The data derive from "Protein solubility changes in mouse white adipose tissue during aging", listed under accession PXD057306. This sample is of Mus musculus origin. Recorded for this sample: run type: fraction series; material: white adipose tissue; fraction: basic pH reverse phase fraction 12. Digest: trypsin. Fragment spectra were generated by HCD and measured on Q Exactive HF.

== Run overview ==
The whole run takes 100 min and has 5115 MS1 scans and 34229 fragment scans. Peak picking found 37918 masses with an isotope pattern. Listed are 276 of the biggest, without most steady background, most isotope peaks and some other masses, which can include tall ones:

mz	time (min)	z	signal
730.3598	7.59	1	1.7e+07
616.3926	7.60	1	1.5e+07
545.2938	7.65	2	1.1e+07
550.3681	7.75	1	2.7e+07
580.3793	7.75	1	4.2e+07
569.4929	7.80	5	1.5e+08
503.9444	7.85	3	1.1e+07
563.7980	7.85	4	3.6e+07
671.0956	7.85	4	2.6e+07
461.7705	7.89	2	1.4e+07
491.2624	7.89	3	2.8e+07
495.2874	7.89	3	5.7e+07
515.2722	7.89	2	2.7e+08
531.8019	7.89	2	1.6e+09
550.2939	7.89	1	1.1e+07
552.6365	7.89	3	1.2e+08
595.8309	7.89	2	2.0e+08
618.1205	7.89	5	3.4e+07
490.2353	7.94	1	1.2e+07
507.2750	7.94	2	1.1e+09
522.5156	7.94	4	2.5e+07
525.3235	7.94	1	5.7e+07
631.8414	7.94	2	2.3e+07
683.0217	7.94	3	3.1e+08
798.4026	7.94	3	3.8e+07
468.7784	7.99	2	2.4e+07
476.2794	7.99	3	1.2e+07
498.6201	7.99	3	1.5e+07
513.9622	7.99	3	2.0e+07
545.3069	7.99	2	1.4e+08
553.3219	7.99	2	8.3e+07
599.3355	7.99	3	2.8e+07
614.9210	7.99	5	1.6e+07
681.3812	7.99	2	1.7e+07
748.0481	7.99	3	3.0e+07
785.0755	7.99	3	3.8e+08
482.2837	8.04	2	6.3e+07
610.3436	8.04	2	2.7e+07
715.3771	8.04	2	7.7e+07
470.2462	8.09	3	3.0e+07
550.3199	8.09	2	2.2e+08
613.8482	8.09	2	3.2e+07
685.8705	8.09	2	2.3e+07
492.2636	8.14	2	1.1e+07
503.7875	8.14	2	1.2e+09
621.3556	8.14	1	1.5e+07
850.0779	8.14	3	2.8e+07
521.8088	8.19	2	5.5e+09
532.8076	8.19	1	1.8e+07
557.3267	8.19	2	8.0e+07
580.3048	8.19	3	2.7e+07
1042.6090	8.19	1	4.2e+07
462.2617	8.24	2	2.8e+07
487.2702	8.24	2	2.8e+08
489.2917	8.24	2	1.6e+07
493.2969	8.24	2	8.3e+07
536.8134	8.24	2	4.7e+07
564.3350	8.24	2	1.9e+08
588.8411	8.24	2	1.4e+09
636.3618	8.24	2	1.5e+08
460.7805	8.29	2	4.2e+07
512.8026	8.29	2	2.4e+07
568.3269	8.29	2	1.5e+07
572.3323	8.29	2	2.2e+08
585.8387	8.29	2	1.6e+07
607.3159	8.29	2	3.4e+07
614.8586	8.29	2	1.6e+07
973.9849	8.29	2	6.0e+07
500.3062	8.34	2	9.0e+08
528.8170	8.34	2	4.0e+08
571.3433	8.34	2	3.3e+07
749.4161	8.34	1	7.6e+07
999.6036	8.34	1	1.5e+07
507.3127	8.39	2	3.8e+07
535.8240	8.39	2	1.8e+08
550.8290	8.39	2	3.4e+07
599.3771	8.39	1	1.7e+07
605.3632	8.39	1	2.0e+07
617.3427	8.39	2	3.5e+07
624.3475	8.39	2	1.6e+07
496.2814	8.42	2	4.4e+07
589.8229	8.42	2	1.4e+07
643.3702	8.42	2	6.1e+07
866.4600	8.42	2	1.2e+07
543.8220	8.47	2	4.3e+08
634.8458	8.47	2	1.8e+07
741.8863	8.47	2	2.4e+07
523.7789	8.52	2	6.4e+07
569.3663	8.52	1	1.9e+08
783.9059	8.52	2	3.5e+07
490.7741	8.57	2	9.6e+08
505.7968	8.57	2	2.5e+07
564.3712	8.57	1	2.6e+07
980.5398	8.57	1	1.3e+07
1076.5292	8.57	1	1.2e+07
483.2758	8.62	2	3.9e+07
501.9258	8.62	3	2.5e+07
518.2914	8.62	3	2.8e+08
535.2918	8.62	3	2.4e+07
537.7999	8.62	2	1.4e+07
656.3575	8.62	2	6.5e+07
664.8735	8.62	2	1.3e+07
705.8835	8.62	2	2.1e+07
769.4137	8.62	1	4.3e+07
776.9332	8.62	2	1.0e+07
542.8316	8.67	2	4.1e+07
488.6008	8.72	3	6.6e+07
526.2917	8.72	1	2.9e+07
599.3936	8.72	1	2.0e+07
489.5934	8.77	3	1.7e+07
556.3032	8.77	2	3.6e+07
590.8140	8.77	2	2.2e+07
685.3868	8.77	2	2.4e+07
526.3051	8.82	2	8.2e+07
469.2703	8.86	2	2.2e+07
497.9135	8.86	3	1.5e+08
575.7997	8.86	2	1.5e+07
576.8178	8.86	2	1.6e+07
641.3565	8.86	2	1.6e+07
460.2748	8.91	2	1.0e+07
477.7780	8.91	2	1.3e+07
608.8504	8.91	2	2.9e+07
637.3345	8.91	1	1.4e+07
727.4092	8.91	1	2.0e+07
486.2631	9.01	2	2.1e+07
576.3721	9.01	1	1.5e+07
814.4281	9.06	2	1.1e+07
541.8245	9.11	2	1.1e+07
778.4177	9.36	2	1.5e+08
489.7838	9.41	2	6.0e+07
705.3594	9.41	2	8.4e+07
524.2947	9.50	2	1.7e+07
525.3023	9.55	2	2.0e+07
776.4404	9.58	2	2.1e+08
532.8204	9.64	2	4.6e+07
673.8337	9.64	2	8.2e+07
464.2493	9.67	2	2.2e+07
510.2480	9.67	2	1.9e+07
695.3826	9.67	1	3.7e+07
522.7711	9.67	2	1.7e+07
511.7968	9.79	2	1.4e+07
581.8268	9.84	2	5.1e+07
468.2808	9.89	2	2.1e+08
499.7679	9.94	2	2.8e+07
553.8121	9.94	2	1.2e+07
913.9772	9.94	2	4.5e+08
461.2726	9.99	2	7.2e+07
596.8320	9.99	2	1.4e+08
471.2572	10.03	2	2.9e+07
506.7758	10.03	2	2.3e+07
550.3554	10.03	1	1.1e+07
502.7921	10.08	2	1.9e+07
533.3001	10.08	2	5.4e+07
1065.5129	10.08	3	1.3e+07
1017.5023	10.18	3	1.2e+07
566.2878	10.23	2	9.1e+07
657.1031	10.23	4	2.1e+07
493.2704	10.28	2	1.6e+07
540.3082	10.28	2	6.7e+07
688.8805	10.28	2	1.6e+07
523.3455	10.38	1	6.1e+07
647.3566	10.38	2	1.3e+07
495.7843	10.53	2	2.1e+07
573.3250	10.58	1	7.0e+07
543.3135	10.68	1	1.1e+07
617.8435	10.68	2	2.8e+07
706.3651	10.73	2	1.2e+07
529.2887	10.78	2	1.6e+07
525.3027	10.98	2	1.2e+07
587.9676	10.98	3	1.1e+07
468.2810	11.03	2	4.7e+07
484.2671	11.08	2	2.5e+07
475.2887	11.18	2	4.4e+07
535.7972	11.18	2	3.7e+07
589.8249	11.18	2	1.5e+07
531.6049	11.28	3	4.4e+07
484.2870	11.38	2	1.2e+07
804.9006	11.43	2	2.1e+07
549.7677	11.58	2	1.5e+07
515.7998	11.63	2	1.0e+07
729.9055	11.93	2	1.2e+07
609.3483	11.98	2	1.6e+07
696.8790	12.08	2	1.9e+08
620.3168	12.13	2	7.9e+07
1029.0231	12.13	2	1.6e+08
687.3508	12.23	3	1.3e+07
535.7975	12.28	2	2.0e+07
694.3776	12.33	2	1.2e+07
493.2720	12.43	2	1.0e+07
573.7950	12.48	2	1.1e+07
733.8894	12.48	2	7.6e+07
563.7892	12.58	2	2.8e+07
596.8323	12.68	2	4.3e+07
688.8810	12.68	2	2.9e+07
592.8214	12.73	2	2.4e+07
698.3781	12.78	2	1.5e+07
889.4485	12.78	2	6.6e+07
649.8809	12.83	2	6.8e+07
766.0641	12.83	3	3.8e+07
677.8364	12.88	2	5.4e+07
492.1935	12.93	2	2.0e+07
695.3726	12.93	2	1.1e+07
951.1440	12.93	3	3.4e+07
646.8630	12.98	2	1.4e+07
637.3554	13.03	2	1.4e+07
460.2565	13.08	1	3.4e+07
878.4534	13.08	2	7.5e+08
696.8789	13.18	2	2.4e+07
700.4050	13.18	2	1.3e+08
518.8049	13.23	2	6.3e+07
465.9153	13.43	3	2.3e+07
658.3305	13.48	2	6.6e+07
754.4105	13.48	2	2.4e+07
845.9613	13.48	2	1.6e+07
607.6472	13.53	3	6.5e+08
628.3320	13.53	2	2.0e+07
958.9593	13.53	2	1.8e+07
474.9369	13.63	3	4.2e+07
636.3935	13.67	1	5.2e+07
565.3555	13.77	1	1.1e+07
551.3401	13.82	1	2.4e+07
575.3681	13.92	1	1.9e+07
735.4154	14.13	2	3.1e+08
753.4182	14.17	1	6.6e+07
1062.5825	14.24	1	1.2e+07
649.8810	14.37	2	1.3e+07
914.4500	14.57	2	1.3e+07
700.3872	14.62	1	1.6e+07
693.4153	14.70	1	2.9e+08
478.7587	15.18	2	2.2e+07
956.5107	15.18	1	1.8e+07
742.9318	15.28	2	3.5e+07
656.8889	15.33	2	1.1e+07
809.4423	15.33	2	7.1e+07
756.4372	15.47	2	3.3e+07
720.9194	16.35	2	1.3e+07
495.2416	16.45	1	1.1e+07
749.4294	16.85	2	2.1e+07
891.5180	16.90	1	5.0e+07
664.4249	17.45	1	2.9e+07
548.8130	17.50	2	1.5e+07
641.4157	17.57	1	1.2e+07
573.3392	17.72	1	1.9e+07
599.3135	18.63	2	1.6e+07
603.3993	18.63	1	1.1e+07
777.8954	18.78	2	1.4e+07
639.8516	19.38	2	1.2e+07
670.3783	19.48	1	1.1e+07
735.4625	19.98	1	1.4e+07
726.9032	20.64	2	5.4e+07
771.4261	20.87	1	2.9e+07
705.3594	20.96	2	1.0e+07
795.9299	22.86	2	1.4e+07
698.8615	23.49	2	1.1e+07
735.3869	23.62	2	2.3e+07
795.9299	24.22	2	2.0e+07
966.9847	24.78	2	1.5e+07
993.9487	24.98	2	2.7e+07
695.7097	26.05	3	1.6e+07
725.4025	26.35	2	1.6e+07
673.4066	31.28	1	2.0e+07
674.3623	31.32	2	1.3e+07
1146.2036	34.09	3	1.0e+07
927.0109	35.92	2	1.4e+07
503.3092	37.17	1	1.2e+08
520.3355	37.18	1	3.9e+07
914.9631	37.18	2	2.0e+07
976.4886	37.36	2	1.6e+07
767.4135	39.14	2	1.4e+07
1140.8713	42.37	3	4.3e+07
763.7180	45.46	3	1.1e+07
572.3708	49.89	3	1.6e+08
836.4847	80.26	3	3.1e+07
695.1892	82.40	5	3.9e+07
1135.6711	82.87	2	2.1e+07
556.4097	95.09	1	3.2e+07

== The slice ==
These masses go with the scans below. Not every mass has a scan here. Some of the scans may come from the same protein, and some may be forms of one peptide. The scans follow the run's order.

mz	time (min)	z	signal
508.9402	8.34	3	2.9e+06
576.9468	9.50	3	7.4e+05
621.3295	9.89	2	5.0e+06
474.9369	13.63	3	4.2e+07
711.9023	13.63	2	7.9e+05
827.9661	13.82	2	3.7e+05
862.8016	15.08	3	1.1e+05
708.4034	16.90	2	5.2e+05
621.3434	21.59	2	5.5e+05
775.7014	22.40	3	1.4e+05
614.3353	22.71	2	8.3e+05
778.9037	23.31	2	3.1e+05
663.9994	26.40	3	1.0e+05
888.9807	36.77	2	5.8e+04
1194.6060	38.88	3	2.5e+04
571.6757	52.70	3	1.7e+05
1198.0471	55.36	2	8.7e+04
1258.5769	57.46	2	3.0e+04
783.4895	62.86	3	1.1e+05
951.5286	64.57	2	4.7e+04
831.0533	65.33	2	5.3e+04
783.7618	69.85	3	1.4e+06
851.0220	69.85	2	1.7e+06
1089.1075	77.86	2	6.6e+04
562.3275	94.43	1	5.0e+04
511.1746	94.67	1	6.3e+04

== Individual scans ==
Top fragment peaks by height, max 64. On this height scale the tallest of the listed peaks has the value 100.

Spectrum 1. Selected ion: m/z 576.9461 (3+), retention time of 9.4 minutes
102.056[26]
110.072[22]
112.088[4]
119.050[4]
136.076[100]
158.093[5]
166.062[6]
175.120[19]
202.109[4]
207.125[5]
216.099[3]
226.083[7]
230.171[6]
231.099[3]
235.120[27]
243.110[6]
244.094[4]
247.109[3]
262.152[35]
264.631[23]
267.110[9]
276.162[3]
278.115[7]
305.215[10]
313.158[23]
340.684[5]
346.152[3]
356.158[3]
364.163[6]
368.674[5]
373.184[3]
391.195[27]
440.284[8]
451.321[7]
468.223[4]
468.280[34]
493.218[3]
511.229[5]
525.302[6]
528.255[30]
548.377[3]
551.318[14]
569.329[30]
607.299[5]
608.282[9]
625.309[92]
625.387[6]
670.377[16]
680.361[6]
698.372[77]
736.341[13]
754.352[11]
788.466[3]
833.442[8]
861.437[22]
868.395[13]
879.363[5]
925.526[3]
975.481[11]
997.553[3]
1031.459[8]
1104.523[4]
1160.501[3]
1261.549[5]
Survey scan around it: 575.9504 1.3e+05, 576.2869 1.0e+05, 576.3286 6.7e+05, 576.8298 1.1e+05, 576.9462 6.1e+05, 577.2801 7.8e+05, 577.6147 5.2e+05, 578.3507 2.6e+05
Proposed sequence: (tmtpro)-YTEYNEPHESR [high, 99%]
Protein: Myocyte-specific enhancer factor 2A (Mef2a, Q60929) (or a close relative)
Peak labels: imm. E = 102.056, imm. H = 110.072, imm. R-17 = 112.088, imm. Y = 136.076, y1-17 = 158.093, y1 = 175.120, internal PH-28 = 207.125, internal NE-28 = 216.099, internal NE-18 = 226.083, internal TE = 231.099, internal PH = 235.120, internal NE = 244.094, y2 = 262.152, y4(2+) = 264.631, internal HE = 267.110, internal YN = 278.115, intact tag = 305.215, y5(2+) = 313.158, internal EPH-18 = 346.152, internal EPH = 364.163, y6-18(2+) = 368.674, y3-18 = 373.184, y3 = 391.195, a1 = 440.284, b1 = 468.280, y4-17 = 511.229, y4 = 528.255, b2-18 = 551.318, b2 = 569.329, y5-18 = 607.299, y5-17 = 608.282, y5 = 625.309, a3 = 670.377, b3-18 = 680.361, b3 = 698.372, y6-18 = 736.341, y6 = 754.352, a4 = 833.442, b4 = 861.437, y7 = 868.395, b5 = 975.481, y8 = 1031.459, b6 = 1104.523, y9 = 1160.501, y10 = 1261.549

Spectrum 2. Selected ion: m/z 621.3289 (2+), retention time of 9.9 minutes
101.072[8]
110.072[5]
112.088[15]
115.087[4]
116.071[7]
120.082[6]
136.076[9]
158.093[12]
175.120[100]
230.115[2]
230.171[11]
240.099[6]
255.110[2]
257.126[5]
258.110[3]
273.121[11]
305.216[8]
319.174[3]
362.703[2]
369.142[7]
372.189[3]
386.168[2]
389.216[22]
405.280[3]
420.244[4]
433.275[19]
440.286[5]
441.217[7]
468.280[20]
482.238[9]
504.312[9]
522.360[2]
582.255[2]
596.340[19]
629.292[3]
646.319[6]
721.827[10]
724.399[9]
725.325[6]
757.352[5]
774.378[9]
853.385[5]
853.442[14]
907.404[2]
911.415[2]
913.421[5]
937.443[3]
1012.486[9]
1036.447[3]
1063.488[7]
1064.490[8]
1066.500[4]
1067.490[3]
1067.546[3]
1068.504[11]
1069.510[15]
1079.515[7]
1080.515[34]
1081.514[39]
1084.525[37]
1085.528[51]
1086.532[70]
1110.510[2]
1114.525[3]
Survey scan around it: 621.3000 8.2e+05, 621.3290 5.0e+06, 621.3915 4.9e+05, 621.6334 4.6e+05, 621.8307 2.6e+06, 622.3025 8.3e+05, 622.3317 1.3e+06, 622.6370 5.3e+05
Proposed sequence: (tmtpro)-YQQEVDR [high, 99%]
Protein: Kinesin-1 heavy chain (Kif5b, Q61768) (or a close relative)
Peak labels: imm. Q = 101.072, imm. R-17 = 112.088, imm. Y = 136.076, y1-17 = 158.093, y1 = 175.120, y2-17 = 273.121, intact tag = 305.216, y3-17 = 372.189, internal QQE = 386.168, y3 = 389.216, a1 = 440.286, b1 = 468.280, b2 = 596.340, y5-17 = 629.292, y5 = 646.319, b3 = 724.399, y6-17 = 757.352, y6 = 774.378, b4 = 853.442, b6 = 1067.546

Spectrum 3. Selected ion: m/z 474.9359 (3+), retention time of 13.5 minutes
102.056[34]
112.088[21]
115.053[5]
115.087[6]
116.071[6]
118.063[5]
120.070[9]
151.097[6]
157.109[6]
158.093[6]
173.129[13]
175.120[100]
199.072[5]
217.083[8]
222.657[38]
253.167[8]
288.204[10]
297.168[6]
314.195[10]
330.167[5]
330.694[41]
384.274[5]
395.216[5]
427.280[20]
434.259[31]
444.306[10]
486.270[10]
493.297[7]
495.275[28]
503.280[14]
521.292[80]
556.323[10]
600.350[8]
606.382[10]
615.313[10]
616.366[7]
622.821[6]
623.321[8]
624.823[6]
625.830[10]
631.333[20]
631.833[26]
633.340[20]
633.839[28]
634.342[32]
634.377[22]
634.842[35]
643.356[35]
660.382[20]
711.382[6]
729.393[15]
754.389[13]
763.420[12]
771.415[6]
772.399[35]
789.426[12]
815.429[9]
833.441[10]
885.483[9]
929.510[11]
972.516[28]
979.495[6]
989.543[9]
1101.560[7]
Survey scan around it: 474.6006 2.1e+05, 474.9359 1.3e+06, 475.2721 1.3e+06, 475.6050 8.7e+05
Proposed sequence: (tmtpro)-ESIESEIRR [high, 99%]
Protein: Transitional endoplasmic reticulum ATPase (Vcp, Q01853)
Peak labels: imm. E = 102.056, imm. R-17 = 112.088, y1-18 = 157.109, y1-17 = 158.093, y1 = 175.120, internal ES-18 = 199.072, internal ES = 217.083, y3(2+) = 222.657, y2-17 = 314.195, internal SIE = 330.167, y5(2+) = 330.694, y6(2+) = 395.216, y3-17 = 427.280, b1 = 434.259, y3 = 444.306, y8-18(2+) = 486.270, a2 = 493.297, y8(2+) = 495.275, b2-18 = 503.280, b2 = 521.292, y4-17 = 556.323, a3 = 606.382, b3-18 = 616.366, b3 = 634.377, y5-17 = 643.356, y5 = 660.382, b4 = 763.420, y6-18 = 771.415, y6-17 = 772.399, y6 = 789.426, y7-17 = 885.483, y8-17 = 972.516, b6 = 979.495, y8 = 989.543

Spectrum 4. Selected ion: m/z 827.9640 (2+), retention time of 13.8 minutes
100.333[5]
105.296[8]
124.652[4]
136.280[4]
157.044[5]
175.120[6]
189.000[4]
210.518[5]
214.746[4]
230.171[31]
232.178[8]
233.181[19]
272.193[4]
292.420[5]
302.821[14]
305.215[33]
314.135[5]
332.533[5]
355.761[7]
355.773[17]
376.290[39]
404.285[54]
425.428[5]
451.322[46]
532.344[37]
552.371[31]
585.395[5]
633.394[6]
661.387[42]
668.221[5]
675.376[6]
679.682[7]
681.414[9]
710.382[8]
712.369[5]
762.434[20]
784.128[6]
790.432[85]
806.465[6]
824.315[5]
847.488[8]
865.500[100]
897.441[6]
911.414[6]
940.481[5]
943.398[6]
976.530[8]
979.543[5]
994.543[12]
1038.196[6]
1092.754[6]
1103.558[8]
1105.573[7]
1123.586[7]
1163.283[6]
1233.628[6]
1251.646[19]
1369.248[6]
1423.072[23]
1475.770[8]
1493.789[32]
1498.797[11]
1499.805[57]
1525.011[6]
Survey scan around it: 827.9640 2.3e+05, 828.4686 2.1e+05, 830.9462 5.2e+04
Proposed sequence: (tmtpro)-VQEEPSETK(tmtpro) [high, 99%]
Protein: Ankyrin repeat and SAM domain-containing protein 1A (Anks1a, P59672)
Peak labels: intact tag = 305.215, internal EPS = 314.135, a1 = 376.290, b1 = 404.285, y1 = 451.322, b2 = 532.344, y2 = 552.371, a3 = 633.394, b3 = 661.387, y3 = 681.414, a4 = 762.434, b4 = 790.432, y5-18 = 847.488, y5 = 865.500, y6-18 = 976.530, y6 = 994.543, b7 = 1103.558, y7-18 = 1105.573, y7 = 1123.586, y8-18 = 1233.628, y8 = 1251.646

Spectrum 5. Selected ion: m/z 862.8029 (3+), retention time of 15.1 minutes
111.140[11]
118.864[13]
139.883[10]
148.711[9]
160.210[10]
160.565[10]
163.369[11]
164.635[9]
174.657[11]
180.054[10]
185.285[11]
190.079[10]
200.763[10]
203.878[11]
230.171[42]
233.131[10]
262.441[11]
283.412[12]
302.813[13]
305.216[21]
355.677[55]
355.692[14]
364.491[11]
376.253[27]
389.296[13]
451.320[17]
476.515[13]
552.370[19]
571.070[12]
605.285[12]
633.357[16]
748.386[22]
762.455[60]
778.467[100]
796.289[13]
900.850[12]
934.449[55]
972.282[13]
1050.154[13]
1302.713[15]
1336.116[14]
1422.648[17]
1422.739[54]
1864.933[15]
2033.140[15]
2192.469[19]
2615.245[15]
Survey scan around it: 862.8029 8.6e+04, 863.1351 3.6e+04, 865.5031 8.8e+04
Proposed sequence: (tmtpro)-AAADDGEEPK(tmtpro)SEPETK(tmtpro) [high, 99%]
Protein: DNA repair nuclease/redox regulator APEX1 (Apex1, P28352)
Peak labels: intact tag = 305.216, b1 = 376.253, y1 = 451.320, y2 = 552.370, b4 = 633.357, b5 = 748.386, y8(2+) = 762.455, y4 = 778.467, b7 = 934.449

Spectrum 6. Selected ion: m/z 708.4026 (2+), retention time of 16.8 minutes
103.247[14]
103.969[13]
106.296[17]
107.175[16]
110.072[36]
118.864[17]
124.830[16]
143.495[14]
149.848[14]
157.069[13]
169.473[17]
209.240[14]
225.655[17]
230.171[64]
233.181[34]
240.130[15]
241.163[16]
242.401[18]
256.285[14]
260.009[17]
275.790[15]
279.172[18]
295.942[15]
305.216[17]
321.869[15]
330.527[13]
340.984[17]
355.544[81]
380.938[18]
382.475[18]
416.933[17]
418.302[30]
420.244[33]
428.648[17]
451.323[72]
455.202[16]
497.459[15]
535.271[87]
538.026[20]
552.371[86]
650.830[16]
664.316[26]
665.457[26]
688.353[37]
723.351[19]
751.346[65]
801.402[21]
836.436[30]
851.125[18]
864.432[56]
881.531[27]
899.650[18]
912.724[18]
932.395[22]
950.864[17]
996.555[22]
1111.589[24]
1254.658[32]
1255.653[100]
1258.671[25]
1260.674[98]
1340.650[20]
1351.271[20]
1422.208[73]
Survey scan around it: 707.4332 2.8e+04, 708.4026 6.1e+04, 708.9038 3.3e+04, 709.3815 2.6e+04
Proposed sequence: (tmtpro)-DDESLTK(tmtpro) [high, 99%]
Protein: Rho GDP-dissociation inhibitor 2 (Arhgdib, Q61599)
Peak labels: intact tag = 305.216, b1 = 420.244, y1 = 451.323, b2 = 535.271, y2 = 552.371, b3 = 664.316, y3 = 665.457, a4 = 723.351, b4 = 751.346, a5 = 836.436, b5 = 864.432, y5 = 881.531, y6 = 996.555

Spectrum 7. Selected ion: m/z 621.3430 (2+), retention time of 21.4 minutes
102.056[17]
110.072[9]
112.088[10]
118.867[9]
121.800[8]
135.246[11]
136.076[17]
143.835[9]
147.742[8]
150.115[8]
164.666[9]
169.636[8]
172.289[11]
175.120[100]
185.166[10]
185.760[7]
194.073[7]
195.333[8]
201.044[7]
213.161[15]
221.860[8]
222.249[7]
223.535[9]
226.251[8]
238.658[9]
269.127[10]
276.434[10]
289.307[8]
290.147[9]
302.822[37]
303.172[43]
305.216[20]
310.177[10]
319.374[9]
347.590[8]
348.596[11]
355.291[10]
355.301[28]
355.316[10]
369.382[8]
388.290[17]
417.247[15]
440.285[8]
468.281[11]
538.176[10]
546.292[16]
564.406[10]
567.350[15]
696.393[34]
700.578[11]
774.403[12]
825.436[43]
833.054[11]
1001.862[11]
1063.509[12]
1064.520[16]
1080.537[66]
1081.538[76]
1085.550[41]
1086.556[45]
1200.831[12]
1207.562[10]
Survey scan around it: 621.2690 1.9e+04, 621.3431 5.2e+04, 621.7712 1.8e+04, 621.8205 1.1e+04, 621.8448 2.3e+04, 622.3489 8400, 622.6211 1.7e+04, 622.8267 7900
Proposed sequence: (tmtpro)-YVEEIER [fairly high, 95%]
Protein: KN motif and ankyrin repeat domain-containing protein 3 (Kank3, Q9Z1P7)
Peak labels: imm. E = 102.056, imm. R-17 = 112.088, imm. Y = 136.076, y1 = 175.120, intact tag = 305.216, y3 = 417.247, a1 = 440.285, b1 = 468.281, y4 = 546.292, b2 = 567.350, b3 = 696.393, y6 = 774.403, b4 = 825.436

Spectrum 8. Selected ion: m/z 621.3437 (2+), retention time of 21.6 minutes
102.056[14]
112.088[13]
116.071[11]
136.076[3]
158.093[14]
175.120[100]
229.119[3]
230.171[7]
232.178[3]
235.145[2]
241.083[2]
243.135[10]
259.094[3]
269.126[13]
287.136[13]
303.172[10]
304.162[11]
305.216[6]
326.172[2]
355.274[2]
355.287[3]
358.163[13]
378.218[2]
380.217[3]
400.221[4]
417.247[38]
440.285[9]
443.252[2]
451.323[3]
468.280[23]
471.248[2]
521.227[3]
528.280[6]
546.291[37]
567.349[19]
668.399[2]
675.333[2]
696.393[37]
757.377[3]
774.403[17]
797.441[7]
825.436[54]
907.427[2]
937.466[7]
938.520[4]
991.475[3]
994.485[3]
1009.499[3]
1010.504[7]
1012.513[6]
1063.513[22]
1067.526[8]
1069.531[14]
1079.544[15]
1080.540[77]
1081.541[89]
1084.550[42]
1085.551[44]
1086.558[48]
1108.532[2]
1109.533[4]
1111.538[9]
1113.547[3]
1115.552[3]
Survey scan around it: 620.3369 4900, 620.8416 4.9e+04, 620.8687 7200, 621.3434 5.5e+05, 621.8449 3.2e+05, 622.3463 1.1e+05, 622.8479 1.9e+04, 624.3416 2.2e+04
Same precursor as scan 7 and at about the same time. Recurring here: that scan's b1, b2, b3, b4, y1, y3, y4 and y6.
Proposed sequence: (tmtpro)-YVEEIER [high, 99%]
Protein: KN motif and ankyrin repeat domain-containing protein 3 (Kank3, Q9Z1P7)
Peak labels: imm. E = 102.056, imm. R-17 = 112.088, imm. Y = 136.076, y1-17 = 158.093, y1 = 175.120, internal VE = 229.119, internal EE-18 = 241.083, internal EI = 243.135, internal EE = 259.094, y2-17 = 287.136, y2 = 304.162, intact tag = 305.216, internal VEE = 358.163, y3-17 = 400.221, y3 = 417.247, a1 = 440.285, b1 = 468.280, internal VEEI = 471.248, y4-18 = 528.280, y4 = 546.291, b2 = 567.349, a3 = 668.399, y5 = 675.333, b3 = 696.393, y6-17 = 757.377, y6 = 774.403, a4 = 797.441, b4 = 825.436, b5 = 938.520

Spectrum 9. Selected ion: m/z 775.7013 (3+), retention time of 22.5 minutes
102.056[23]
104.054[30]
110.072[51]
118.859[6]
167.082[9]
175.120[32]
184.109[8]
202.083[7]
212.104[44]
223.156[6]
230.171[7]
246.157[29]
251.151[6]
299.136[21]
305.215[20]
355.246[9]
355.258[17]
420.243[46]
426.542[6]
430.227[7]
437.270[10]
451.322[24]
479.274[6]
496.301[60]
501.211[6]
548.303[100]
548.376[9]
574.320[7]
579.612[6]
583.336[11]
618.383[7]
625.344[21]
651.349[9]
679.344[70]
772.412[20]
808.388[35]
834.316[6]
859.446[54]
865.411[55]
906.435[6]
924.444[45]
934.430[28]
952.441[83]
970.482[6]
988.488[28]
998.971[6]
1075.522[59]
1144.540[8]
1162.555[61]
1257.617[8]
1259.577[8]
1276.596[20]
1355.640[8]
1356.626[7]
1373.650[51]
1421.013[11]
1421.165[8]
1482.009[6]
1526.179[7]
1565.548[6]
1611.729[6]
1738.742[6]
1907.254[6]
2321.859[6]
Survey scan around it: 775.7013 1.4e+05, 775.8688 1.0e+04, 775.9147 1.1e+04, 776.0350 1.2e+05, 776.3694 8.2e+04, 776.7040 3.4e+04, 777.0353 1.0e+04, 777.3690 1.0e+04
Proposed sequence: (tmtpro)-DQMEGSPNSSESFEHIAR [high, 99%]
Protein: Protein PRRC2C (Prrc2c, Q3TLH4)
Peak labels: imm. E = 102.056, imm. M = 104.054, imm. H = 110.072, y1 = 175.120, internal PN-28 = 184.109, internal NS = 202.083, internal PN = 212.104, internal HI-28 = 223.156, y2 = 246.157, internal HI = 251.151, internal SPN = 299.136, intact tag = 305.215, b1 = 420.243, y7(2+) = 430.227, y4-17 = 479.274, y4 = 496.301, internal SFEH = 501.211, b2 = 548.303, y5 = 625.344, a3 = 651.349, b3 = 679.344, y6 = 772.412, b4 = 808.388, y7 = 859.446, b5 = 865.411, a6 = 924.444, b6-18 = 934.430, b6 = 952.441, y8-18 = 970.482, y8 = 988.488, y9 = 1075.522, y10-18 = 1144.540, y10 = 1162.555, y11-17 = 1259.577, y11 = 1276.596, y12-18 = 1355.640, y12-17 = 1356.626, y12 = 1373.650

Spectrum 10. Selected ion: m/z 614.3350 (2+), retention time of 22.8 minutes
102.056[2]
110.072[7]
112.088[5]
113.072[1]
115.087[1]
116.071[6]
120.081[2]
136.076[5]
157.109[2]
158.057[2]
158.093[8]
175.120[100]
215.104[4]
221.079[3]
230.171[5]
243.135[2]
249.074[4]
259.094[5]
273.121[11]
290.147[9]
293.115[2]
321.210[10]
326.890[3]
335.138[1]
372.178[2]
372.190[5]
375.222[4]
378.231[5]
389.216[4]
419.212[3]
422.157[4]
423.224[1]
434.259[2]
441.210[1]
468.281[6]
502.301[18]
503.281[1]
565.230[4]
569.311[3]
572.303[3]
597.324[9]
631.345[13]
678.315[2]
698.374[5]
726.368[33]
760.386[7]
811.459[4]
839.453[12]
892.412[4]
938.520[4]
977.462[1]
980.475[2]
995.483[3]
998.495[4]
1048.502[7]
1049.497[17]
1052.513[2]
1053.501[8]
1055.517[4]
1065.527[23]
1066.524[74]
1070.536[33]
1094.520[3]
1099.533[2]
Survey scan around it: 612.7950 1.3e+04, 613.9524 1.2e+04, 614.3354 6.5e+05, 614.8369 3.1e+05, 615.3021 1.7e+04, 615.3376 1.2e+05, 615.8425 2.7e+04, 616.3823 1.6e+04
Proposed sequence: (tmtpro)-YEEIVDR [low, 50%] / (tmtpro)-YEELVDR [low, 50%]
These differ only by I and L, which have the same mass.
Protein: Neutrophilic granule protein (Ngp, O08692) (or a close relative)
Peak labels for the first candidate: imm. E = 102.056, imm. R-17 = 112.088, imm. Y = 136.076, y1-18 = 157.109, y1-17 = 158.093, y1 = 175.120, internal VD = 215.104, internal EI = 243.135, internal EE = 259.094, y2-17 = 273.121, y2 = 290.147, internal EEI = 372.178, y3-17 = 372.190, y3 = 389.216, b1 = 468.281, y4 = 502.301, b2 = 597.324, y5 = 631.345, a3 = 698.374, b3 = 726.368, y6 = 760.386, a4 = 811.459, b4 = 839.453, b5 = 938.520

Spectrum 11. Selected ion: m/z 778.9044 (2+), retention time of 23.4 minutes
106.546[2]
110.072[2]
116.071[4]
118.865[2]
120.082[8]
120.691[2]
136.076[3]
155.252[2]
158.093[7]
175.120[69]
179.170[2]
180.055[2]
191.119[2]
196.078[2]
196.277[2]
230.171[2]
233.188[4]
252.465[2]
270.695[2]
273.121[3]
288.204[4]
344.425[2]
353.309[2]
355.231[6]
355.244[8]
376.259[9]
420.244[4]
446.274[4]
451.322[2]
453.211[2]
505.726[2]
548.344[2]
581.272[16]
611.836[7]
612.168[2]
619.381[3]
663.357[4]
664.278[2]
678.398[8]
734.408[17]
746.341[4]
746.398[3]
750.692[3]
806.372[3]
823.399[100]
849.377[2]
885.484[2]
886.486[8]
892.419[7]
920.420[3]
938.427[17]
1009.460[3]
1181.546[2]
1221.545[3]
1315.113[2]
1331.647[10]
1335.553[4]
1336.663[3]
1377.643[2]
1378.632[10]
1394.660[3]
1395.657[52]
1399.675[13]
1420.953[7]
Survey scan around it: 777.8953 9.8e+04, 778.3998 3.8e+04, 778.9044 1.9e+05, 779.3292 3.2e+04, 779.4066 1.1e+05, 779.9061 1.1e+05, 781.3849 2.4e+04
Proposed sequence: (tmtpro)-AATADLEQYDR [high, 99%]
Protein: Nucleobindin-2 (Nucb2, P81117)
Peak labels: imm. Y = 136.076, y1-17 = 158.093, y1 = 175.120, y2-17 = 273.121, b1 = 376.259, y3 = 453.211, b3 = 548.344, y4 = 581.272, b4 = 619.381, b5 = 734.408, y6-17 = 806.372, y6 = 823.399, y7-18 = 920.420, y7 = 938.427, y8 = 1009.460, y10 = 1181.546

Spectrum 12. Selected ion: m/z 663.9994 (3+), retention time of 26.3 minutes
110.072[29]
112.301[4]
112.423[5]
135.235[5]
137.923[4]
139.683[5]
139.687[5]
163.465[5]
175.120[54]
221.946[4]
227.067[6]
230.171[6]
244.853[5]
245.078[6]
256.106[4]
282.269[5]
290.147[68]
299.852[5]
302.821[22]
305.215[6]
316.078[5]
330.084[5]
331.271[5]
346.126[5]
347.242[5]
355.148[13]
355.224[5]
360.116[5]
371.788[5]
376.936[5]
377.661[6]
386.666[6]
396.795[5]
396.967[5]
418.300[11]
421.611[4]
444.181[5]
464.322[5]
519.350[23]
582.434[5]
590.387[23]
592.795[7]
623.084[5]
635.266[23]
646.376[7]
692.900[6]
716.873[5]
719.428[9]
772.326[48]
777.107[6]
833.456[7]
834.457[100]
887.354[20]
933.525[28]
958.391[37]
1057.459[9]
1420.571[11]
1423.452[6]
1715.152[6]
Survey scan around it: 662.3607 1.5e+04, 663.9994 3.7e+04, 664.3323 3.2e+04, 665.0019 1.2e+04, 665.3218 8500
Proposed sequence: (tmtpro)-LTAEDVVADHTEDDR [high, 99%]
Protein: Testis development-related protein (Tdrp, Q8C5P7)
Peak labels: imm. H = 110.072, y1 = 175.120, internal ED-18 = 227.067, internal ED = 245.078, y2 = 290.147, intact tag = 305.215, internal TED = 346.126, y6-18(2+) = 377.661, y6(2+) = 386.666, b1 = 418.300, y7(2+) = 444.181, b2 = 519.350, b3 = 590.387, y5 = 635.266, b4 = 719.428, y6 = 772.326, b5 = 834.457, y7 = 887.354, b6 = 933.525, y8 = 958.391, y9 = 1057.459

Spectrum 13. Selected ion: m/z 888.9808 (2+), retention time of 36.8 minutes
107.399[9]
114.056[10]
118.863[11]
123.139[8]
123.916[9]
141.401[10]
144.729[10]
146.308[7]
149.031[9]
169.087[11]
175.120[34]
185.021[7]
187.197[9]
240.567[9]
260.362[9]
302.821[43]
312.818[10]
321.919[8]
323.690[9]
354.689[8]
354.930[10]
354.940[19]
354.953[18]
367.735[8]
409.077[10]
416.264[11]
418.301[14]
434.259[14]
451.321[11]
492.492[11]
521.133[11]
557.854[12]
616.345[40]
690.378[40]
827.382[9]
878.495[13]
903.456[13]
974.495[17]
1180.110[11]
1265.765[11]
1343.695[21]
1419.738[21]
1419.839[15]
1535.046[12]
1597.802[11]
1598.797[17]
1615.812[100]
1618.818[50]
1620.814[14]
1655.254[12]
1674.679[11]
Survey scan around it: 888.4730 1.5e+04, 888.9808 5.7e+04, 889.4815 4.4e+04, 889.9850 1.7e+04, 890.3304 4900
Proposed sequence: (tmtpro)-EQQLASAEAELQR [high, 99%]
Protein: Centrosomal protein of 120 kDa (Cep120, Q7TSG1)
Peak labels: y1 = 175.120, y3 = 416.264, b1 = 434.259, y5 = 616.345, b3 = 690.378, y8 = 903.456, y9 = 974.495, y12 = 1343.695

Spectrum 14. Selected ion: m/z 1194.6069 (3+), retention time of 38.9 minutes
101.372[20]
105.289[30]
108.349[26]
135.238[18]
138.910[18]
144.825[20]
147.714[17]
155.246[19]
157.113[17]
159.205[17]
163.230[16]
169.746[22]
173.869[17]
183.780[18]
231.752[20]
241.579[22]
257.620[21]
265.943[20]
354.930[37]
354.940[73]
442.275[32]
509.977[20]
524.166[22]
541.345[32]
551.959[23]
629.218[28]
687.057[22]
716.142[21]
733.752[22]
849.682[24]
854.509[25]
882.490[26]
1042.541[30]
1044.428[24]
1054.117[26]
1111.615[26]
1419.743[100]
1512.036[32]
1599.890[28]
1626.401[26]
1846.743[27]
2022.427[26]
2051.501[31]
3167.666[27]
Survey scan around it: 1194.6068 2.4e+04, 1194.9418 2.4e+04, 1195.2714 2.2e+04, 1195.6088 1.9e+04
Proposed sequence: (tmtpro)-HVIAEQEVM(ox)ETNQVESIEPSENETSK(tmtpro) [low, 60%] / something unlisted [low, 40%]
Protein: Pinin (Pnn, O35691), if the peptide is right
Peak labels: b1 = 442.275, b2 = 541.345, b5 = 854.509, y5 = 882.490, b7 = 1111.615, y10-18 = 1419.743

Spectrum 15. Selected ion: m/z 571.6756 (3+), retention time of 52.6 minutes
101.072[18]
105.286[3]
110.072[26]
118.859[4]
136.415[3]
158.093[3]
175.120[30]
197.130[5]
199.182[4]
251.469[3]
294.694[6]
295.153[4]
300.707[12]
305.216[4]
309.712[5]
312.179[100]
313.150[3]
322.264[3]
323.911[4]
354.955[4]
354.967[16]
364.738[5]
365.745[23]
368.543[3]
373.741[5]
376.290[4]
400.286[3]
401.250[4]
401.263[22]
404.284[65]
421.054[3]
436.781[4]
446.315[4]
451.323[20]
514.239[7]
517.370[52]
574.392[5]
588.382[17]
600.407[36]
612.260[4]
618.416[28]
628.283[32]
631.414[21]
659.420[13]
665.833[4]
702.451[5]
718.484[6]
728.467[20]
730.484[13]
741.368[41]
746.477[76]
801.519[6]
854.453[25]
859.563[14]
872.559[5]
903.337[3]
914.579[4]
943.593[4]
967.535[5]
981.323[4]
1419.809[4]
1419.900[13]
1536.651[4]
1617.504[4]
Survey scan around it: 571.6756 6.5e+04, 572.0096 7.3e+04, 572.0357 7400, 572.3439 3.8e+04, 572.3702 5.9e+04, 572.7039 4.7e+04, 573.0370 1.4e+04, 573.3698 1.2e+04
Proposed sequence: (tmtpro)-VLTQLLLNSDHR [high, 99%]
Protein: Protein odr-4 homolog (Odr4, Q4PJX1)
Peak labels: imm. Q = 101.072, imm. H = 110.072, y1-17 = 158.093, y1 = 175.120, y2-17 = 295.153, intact tag = 305.216, y2 = 312.179, a1 = 376.290, b1 = 404.284, y4 = 514.239, b2 = 517.370, b3-18 = 600.407, b3 = 618.416, y5 = 628.283, a4 = 718.484, b4-18 = 728.467, y6 = 741.368, b4 = 746.477, y7 = 854.453, b5 = 859.563, y8 = 967.535
Looks chimeric with: (tmtpro)-VVAGVAAALAHK(tmtpro), 3+, precursor 572.37. Ions: y1 = 451.323, b3 = 574.392, y2 = 588.382, b4 = 631.414, y3 = 659.420, b5 = 730.484, b6 = 801.519, b7 = 872.559, y6 = 914.579, b8 = 943.593

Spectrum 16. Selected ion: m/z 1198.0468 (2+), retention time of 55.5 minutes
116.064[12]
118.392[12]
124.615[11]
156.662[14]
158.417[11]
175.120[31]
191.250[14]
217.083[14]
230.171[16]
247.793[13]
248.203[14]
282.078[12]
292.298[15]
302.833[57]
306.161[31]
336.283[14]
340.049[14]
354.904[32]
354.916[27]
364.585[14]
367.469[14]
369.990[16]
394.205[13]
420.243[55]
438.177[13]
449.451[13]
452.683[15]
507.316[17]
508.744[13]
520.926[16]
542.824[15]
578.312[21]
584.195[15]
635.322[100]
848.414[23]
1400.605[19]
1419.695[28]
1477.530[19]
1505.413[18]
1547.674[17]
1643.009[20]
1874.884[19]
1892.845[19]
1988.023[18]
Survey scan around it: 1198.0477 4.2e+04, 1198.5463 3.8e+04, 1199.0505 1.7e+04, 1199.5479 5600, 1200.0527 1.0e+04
Proposed sequence: (tmtpro)-DGEQNFSAEEFSDISEMR [fairly high, 90%]
Protein: Nck-associated protein 1-like (Nckap1l, Q8K1X4)
Peak labels: y1 = 175.120, y2 = 306.161, b1 = 420.243, a3 = 578.312, y5 = 635.322, b5 = 848.414, y12 = 1400.605, y13 = 1547.674

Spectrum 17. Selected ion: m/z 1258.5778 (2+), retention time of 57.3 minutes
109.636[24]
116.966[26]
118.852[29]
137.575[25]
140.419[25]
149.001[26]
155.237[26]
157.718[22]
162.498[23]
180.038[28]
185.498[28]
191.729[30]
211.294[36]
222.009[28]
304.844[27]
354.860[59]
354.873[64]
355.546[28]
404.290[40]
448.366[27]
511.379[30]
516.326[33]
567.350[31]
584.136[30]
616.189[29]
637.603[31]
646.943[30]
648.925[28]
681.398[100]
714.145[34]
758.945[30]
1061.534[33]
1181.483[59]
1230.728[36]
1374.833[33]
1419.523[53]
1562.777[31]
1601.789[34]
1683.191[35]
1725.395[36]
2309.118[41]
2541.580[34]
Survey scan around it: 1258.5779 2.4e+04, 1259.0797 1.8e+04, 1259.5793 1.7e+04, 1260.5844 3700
Proposed sequence: (tmtpro)-VYNPQNAEDDMIEMEEER [low, 60%] / something unlisted [low, 40%]
Protein: Nucleobindin-2 (Nucb2, P81117), if the peptide is right
Peak labels: b1 = 404.290, b2 = 567.350, b3 = 681.398, y9 = 1181.483

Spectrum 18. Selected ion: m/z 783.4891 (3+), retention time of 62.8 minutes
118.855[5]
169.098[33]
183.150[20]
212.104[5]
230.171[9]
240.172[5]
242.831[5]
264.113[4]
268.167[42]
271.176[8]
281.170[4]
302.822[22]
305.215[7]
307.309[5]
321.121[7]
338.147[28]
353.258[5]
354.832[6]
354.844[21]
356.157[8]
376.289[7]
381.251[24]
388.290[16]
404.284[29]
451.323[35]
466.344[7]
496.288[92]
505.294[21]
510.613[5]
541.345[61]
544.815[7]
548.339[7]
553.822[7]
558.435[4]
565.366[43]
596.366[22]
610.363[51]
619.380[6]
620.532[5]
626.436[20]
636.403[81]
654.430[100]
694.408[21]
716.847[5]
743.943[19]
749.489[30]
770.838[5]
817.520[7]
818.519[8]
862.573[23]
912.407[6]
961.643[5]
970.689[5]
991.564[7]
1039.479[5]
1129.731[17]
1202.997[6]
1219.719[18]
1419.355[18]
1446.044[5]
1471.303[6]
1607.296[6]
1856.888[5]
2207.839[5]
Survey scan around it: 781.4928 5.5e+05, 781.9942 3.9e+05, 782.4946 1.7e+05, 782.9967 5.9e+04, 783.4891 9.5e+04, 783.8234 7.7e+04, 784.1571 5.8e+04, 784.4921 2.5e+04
Proposed sequence: (tmtpro)-VHLPNGSPIPAVLLANK(tmtpro) [high, 99%]
Protein: Ras-related protein Rab-32 (Rab32, Q9CZE3)
Peak labels: internal PA = 169.098, internal PN = 212.104, internal PAV = 268.167, b2(2+) = 271.176, intact tag = 305.215, internal PNGS = 356.157, a1 = 376.289, internal IPAV = 381.251, b1 = 404.284, y1 = 451.323, b7-18(2+) = 496.288, b7(2+) = 505.294, b2 = 541.345, b8-18(2+) = 544.815, y2-17 = 548.339, b8(2+) = 553.822, y2 = 565.366, b9(2+) = 610.363, y3-17 = 619.380, a3 = 626.436, y3 = 636.403, b3 = 654.430, b11(2+) = 694.408, b12(2+) = 743.943, y4 = 749.489, y5 = 862.573, y6 = 961.643, b7-18 = 991.564, y8 = 1129.731, b9 = 1219.719

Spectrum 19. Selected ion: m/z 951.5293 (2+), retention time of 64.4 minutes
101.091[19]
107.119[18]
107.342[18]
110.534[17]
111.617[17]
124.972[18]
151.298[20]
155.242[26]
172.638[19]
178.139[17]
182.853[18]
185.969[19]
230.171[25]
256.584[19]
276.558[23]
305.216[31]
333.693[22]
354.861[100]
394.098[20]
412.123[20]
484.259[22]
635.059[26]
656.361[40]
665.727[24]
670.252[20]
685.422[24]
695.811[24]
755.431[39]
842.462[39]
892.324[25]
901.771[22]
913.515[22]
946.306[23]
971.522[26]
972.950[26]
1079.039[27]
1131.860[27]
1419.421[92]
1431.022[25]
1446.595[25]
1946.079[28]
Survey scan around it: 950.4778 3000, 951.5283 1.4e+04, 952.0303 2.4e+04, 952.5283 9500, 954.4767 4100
Proposed sequence: (tmtpro)-TYSVSFPMFSK(tmtpro) [high, 99%]
Protein: Glutathione peroxidase 7 (Gpx7, Q99LJ6)
Peak labels: intact tag = 305.216, b3 = 656.361, y3 = 685.422, b4 = 755.431, b5 = 842.462, y5 = 913.515, b6-18 = 971.522

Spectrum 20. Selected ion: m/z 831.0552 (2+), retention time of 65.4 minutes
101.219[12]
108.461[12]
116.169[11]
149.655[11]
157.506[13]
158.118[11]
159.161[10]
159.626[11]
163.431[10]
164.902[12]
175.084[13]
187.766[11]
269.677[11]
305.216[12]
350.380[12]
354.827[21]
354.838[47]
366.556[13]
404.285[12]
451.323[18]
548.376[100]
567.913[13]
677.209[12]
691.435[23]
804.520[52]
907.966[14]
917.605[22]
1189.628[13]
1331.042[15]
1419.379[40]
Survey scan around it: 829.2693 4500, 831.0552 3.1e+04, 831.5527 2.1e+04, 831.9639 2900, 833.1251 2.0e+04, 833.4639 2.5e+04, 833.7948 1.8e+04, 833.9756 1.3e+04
Proposed sequence: (tmtpro)-VSSLLLPVPK(tmtpro) [fairly high, 85%] / something unlisted [very low, 15%]
Protein: RNA polymerase II-associated protein 1 (Rpap1, Q80TE0)
Peak labels: intact tag = 305.216, b1 = 404.285, y1 = 451.323, y2 = 548.376, b4 = 691.435, b5 = 804.520, b6 = 917.605

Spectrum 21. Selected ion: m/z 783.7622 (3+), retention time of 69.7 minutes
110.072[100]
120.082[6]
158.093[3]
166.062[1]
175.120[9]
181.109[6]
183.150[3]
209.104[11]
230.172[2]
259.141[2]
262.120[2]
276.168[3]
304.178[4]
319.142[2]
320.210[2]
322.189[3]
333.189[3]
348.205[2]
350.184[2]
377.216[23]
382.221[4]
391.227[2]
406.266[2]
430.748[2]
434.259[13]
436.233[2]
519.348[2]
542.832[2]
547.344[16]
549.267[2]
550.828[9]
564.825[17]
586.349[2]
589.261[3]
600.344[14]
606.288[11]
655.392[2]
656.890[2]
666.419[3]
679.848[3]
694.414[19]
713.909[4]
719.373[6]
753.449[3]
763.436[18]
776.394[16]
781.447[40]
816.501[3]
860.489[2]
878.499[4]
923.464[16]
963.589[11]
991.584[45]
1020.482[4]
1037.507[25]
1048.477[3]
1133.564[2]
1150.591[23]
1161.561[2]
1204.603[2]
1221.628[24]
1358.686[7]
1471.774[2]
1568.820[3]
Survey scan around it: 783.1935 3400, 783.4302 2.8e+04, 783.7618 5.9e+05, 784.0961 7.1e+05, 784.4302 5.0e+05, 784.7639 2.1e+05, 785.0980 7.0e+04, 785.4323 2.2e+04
Proposed sequence: (tmtpro)-ELFSPLHALNFGIGGDTTR [high, 99%]
Protein: Platelet-activating factor acetylhydrolase IB subunit alpha2 (Pafah1b2, Q61206)
Peak labels: imm. H = 110.072, imm. F = 120.082, y1-17 = 158.093, y1 = 175.120, internal HA-28 = 181.109, internal HA = 209.104, y2-17 = 259.141, internal NF = 262.120, y2 = 276.168, internal NFG = 319.142, internal LHA = 322.189, internal PLH = 348.205, y3 = 377.216, a1 = 406.266, b1 = 434.259, internal HALN = 436.233, a2 = 519.348, b2 = 547.344, y5 = 549.267, b7(2+) = 564.825, y6-17 = 589.261, b8(2+) = 600.344, y6 = 606.288, b9(2+) = 656.890, a3 = 666.419, y13(2+) = 679.848, b3 = 694.414, b10(2+) = 713.909, y7 = 719.373, a4 = 753.449, b4-18 = 763.436, y8 = 776.394, b4 = 781.447, b5-18 = 860.489, b5 = 878.499, y9 = 923.464, a6 = 963.589, b6 = 991.584, y10-17 = 1020.482, y10 = 1037.507, y11-17 = 1133.564, y11 = 1150.591, y12-17 = 1204.603, y12 = 1221.628, y13 = 1358.686, y14 = 1471.774, y15 = 1568.820

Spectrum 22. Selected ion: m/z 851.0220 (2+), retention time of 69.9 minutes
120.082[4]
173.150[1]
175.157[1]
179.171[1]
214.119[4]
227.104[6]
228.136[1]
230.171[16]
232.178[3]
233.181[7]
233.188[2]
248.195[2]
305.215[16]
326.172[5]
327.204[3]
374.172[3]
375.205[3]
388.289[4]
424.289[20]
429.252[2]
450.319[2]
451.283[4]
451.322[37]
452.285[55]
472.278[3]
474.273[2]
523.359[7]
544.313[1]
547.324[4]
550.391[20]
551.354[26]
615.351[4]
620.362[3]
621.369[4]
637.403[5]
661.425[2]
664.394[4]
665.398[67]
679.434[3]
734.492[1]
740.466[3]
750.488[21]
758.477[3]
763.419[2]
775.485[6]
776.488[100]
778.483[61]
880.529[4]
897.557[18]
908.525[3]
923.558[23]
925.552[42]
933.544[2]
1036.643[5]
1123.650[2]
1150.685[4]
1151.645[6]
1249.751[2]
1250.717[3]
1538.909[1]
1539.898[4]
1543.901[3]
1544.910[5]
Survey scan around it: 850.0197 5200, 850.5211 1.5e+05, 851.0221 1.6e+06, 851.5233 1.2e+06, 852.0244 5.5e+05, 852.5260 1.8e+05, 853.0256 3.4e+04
Proposed sequence: (tmtpro)-FVNLFPEVK(tmtpro) [high, 99%]
Protein: AP-2 complex subunit alpha-2 (Ap2a2, P17427)
Peak labels: imm. F = 120.082, internal VN = 214.119, internal PE = 227.104, internal NL = 228.136, intact tag = 305.215, internal PEV = 326.172, internal VNL = 327.204, internal FPE = 374.172, internal NLF = 375.205, a1 = 424.289, y1 = 451.322, b1 = 452.285, internal VNLF = 474.273, a2 = 523.359, y2 = 550.391, b2 = 551.354, a3 = 637.403, y3-18 = 661.425, b3 = 665.398, y3 = 679.434, a4 = 750.488, y4-18 = 758.477, y4 = 776.488, b4 = 778.483, a5 = 897.557, b5-17 = 908.525, y5 = 923.558, b5 = 925.552, y6 = 1036.643, a7 = 1123.650, y7 = 1150.685, b7 = 1151.645, y8 = 1249.751, b8 = 1250.717

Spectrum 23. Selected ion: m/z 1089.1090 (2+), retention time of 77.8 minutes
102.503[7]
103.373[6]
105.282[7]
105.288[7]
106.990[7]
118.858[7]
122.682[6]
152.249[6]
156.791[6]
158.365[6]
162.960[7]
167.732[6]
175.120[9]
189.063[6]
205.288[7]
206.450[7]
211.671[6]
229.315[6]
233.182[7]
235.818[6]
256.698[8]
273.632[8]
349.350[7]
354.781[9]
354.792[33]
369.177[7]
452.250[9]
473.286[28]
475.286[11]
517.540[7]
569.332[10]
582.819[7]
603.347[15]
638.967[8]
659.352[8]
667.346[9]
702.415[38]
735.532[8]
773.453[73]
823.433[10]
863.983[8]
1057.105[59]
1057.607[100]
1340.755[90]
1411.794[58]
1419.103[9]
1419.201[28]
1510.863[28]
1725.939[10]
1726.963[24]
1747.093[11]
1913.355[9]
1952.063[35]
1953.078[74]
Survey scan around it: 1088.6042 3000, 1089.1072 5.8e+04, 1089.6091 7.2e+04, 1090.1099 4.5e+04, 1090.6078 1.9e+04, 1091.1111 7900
Proposed sequence: (tmtpro)-M(ox)SQVAPSLSALIGEAVGAR [fairly high, 90%]
Protein: Nucleolar protein 56 (Nop56, Q9D6Z1)
Peak labels: y1 = 175.120, b1 = 452.250, y5 = 473.286, b2-64 = 475.286, internal PSLSAL = 569.332, b3-64 = 603.347, y7 = 659.352, b3 = 667.346, b4-64 = 702.415, b5-64 = 773.453, p-64(2+) = 1057.105, p-64(2+)+i = 1057.607, y14 = 1340.755, y15 = 1411.794, y16 = 1510.863, y18 = 1725.939

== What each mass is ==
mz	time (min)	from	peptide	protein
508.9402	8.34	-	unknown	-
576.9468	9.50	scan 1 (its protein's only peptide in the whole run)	(tmtpro)-YTEYNEPHESR	Mef2a (or a close relative) (rests on one peptide)
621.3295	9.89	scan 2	(tmtpro)-YQQEVDR	Kif5b (or a close relative)
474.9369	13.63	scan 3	(tmtpro)-ESIESEIRR	Vcp
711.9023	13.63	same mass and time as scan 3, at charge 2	(tmtpro)-ESIESEIRR	Vcp
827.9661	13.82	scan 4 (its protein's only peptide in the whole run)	(tmtpro)-VQEEPSETK(tmtpro)	Anks1a (rests on one peptide)
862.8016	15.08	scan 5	(tmtpro)-AAADDGEEPK(tmtpro)SEPETK(tmtpro)	Apex1
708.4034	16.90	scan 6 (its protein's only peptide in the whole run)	(tmtpro)-DDESLTK(tmtpro)	Arhgdib (rests on one peptide)
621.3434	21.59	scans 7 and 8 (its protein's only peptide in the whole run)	(tmtpro)-YVEEIER	Kank3 (rests on one peptide)
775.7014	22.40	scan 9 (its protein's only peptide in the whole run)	(tmtpro)-DQMEGSPNSSESFEHIAR	Prrc2c (rests on one peptide)
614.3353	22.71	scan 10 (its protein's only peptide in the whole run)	(tmtpro)-YEEIVDR (I or L uncertain)	Ngp (or a close relative) (rests on one peptide)
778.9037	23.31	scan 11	(tmtpro)-AATADLEQYDR	Nucb2
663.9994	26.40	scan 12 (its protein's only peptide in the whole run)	(tmtpro)-LTAEDVVADHTEDDR	Tdrp (rests on one peptide)
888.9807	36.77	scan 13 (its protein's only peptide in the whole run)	(tmtpro)-EQQLASAEAELQR	Cep120 (rests on one peptide)
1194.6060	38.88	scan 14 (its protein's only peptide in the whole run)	(tmtpro)-HVIAEQEVM(ox)ETNQVESIEPSENETSK(tmtpro) (uncertain)	Pnn, if the peptide is right (rests on one peptide)
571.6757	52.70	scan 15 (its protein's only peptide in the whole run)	(tmtpro)-VLTQLLLNSDHR	Odr4 (rests on one peptide)
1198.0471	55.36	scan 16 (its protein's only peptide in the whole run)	(tmtpro)-DGEQNFSAEEFSDISEMR	Nckap1l (rests on one peptide)
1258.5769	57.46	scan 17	(tmtpro)-VYNPQNAEDDMIEMEEER (uncertain)	Nucb2, if the peptide is right
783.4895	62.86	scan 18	(tmtpro)-VHLPNGSPIPAVLLANK(tmtpro)	Rab32
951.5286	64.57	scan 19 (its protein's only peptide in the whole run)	(tmtpro)-TYSVSFPMFSK(tmtpro)	Gpx7 (rests on one peptide)
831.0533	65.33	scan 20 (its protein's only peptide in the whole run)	(tmtpro)-VSSLLLPVPK(tmtpro)	Rpap1 (rests on one peptide)
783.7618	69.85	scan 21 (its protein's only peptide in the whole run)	(tmtpro)-ELFSPLHALNFGIGGDTTR	Pafah1b2 (rests on one peptide)
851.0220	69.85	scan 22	(tmtpro)-FVNLFPEVK(tmtpro)	Ap2a2
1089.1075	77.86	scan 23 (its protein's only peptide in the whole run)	(tmtpro)-M(ox)SQVAPSLSALIGEAVGAR	Nop56 (rests on one peptide)
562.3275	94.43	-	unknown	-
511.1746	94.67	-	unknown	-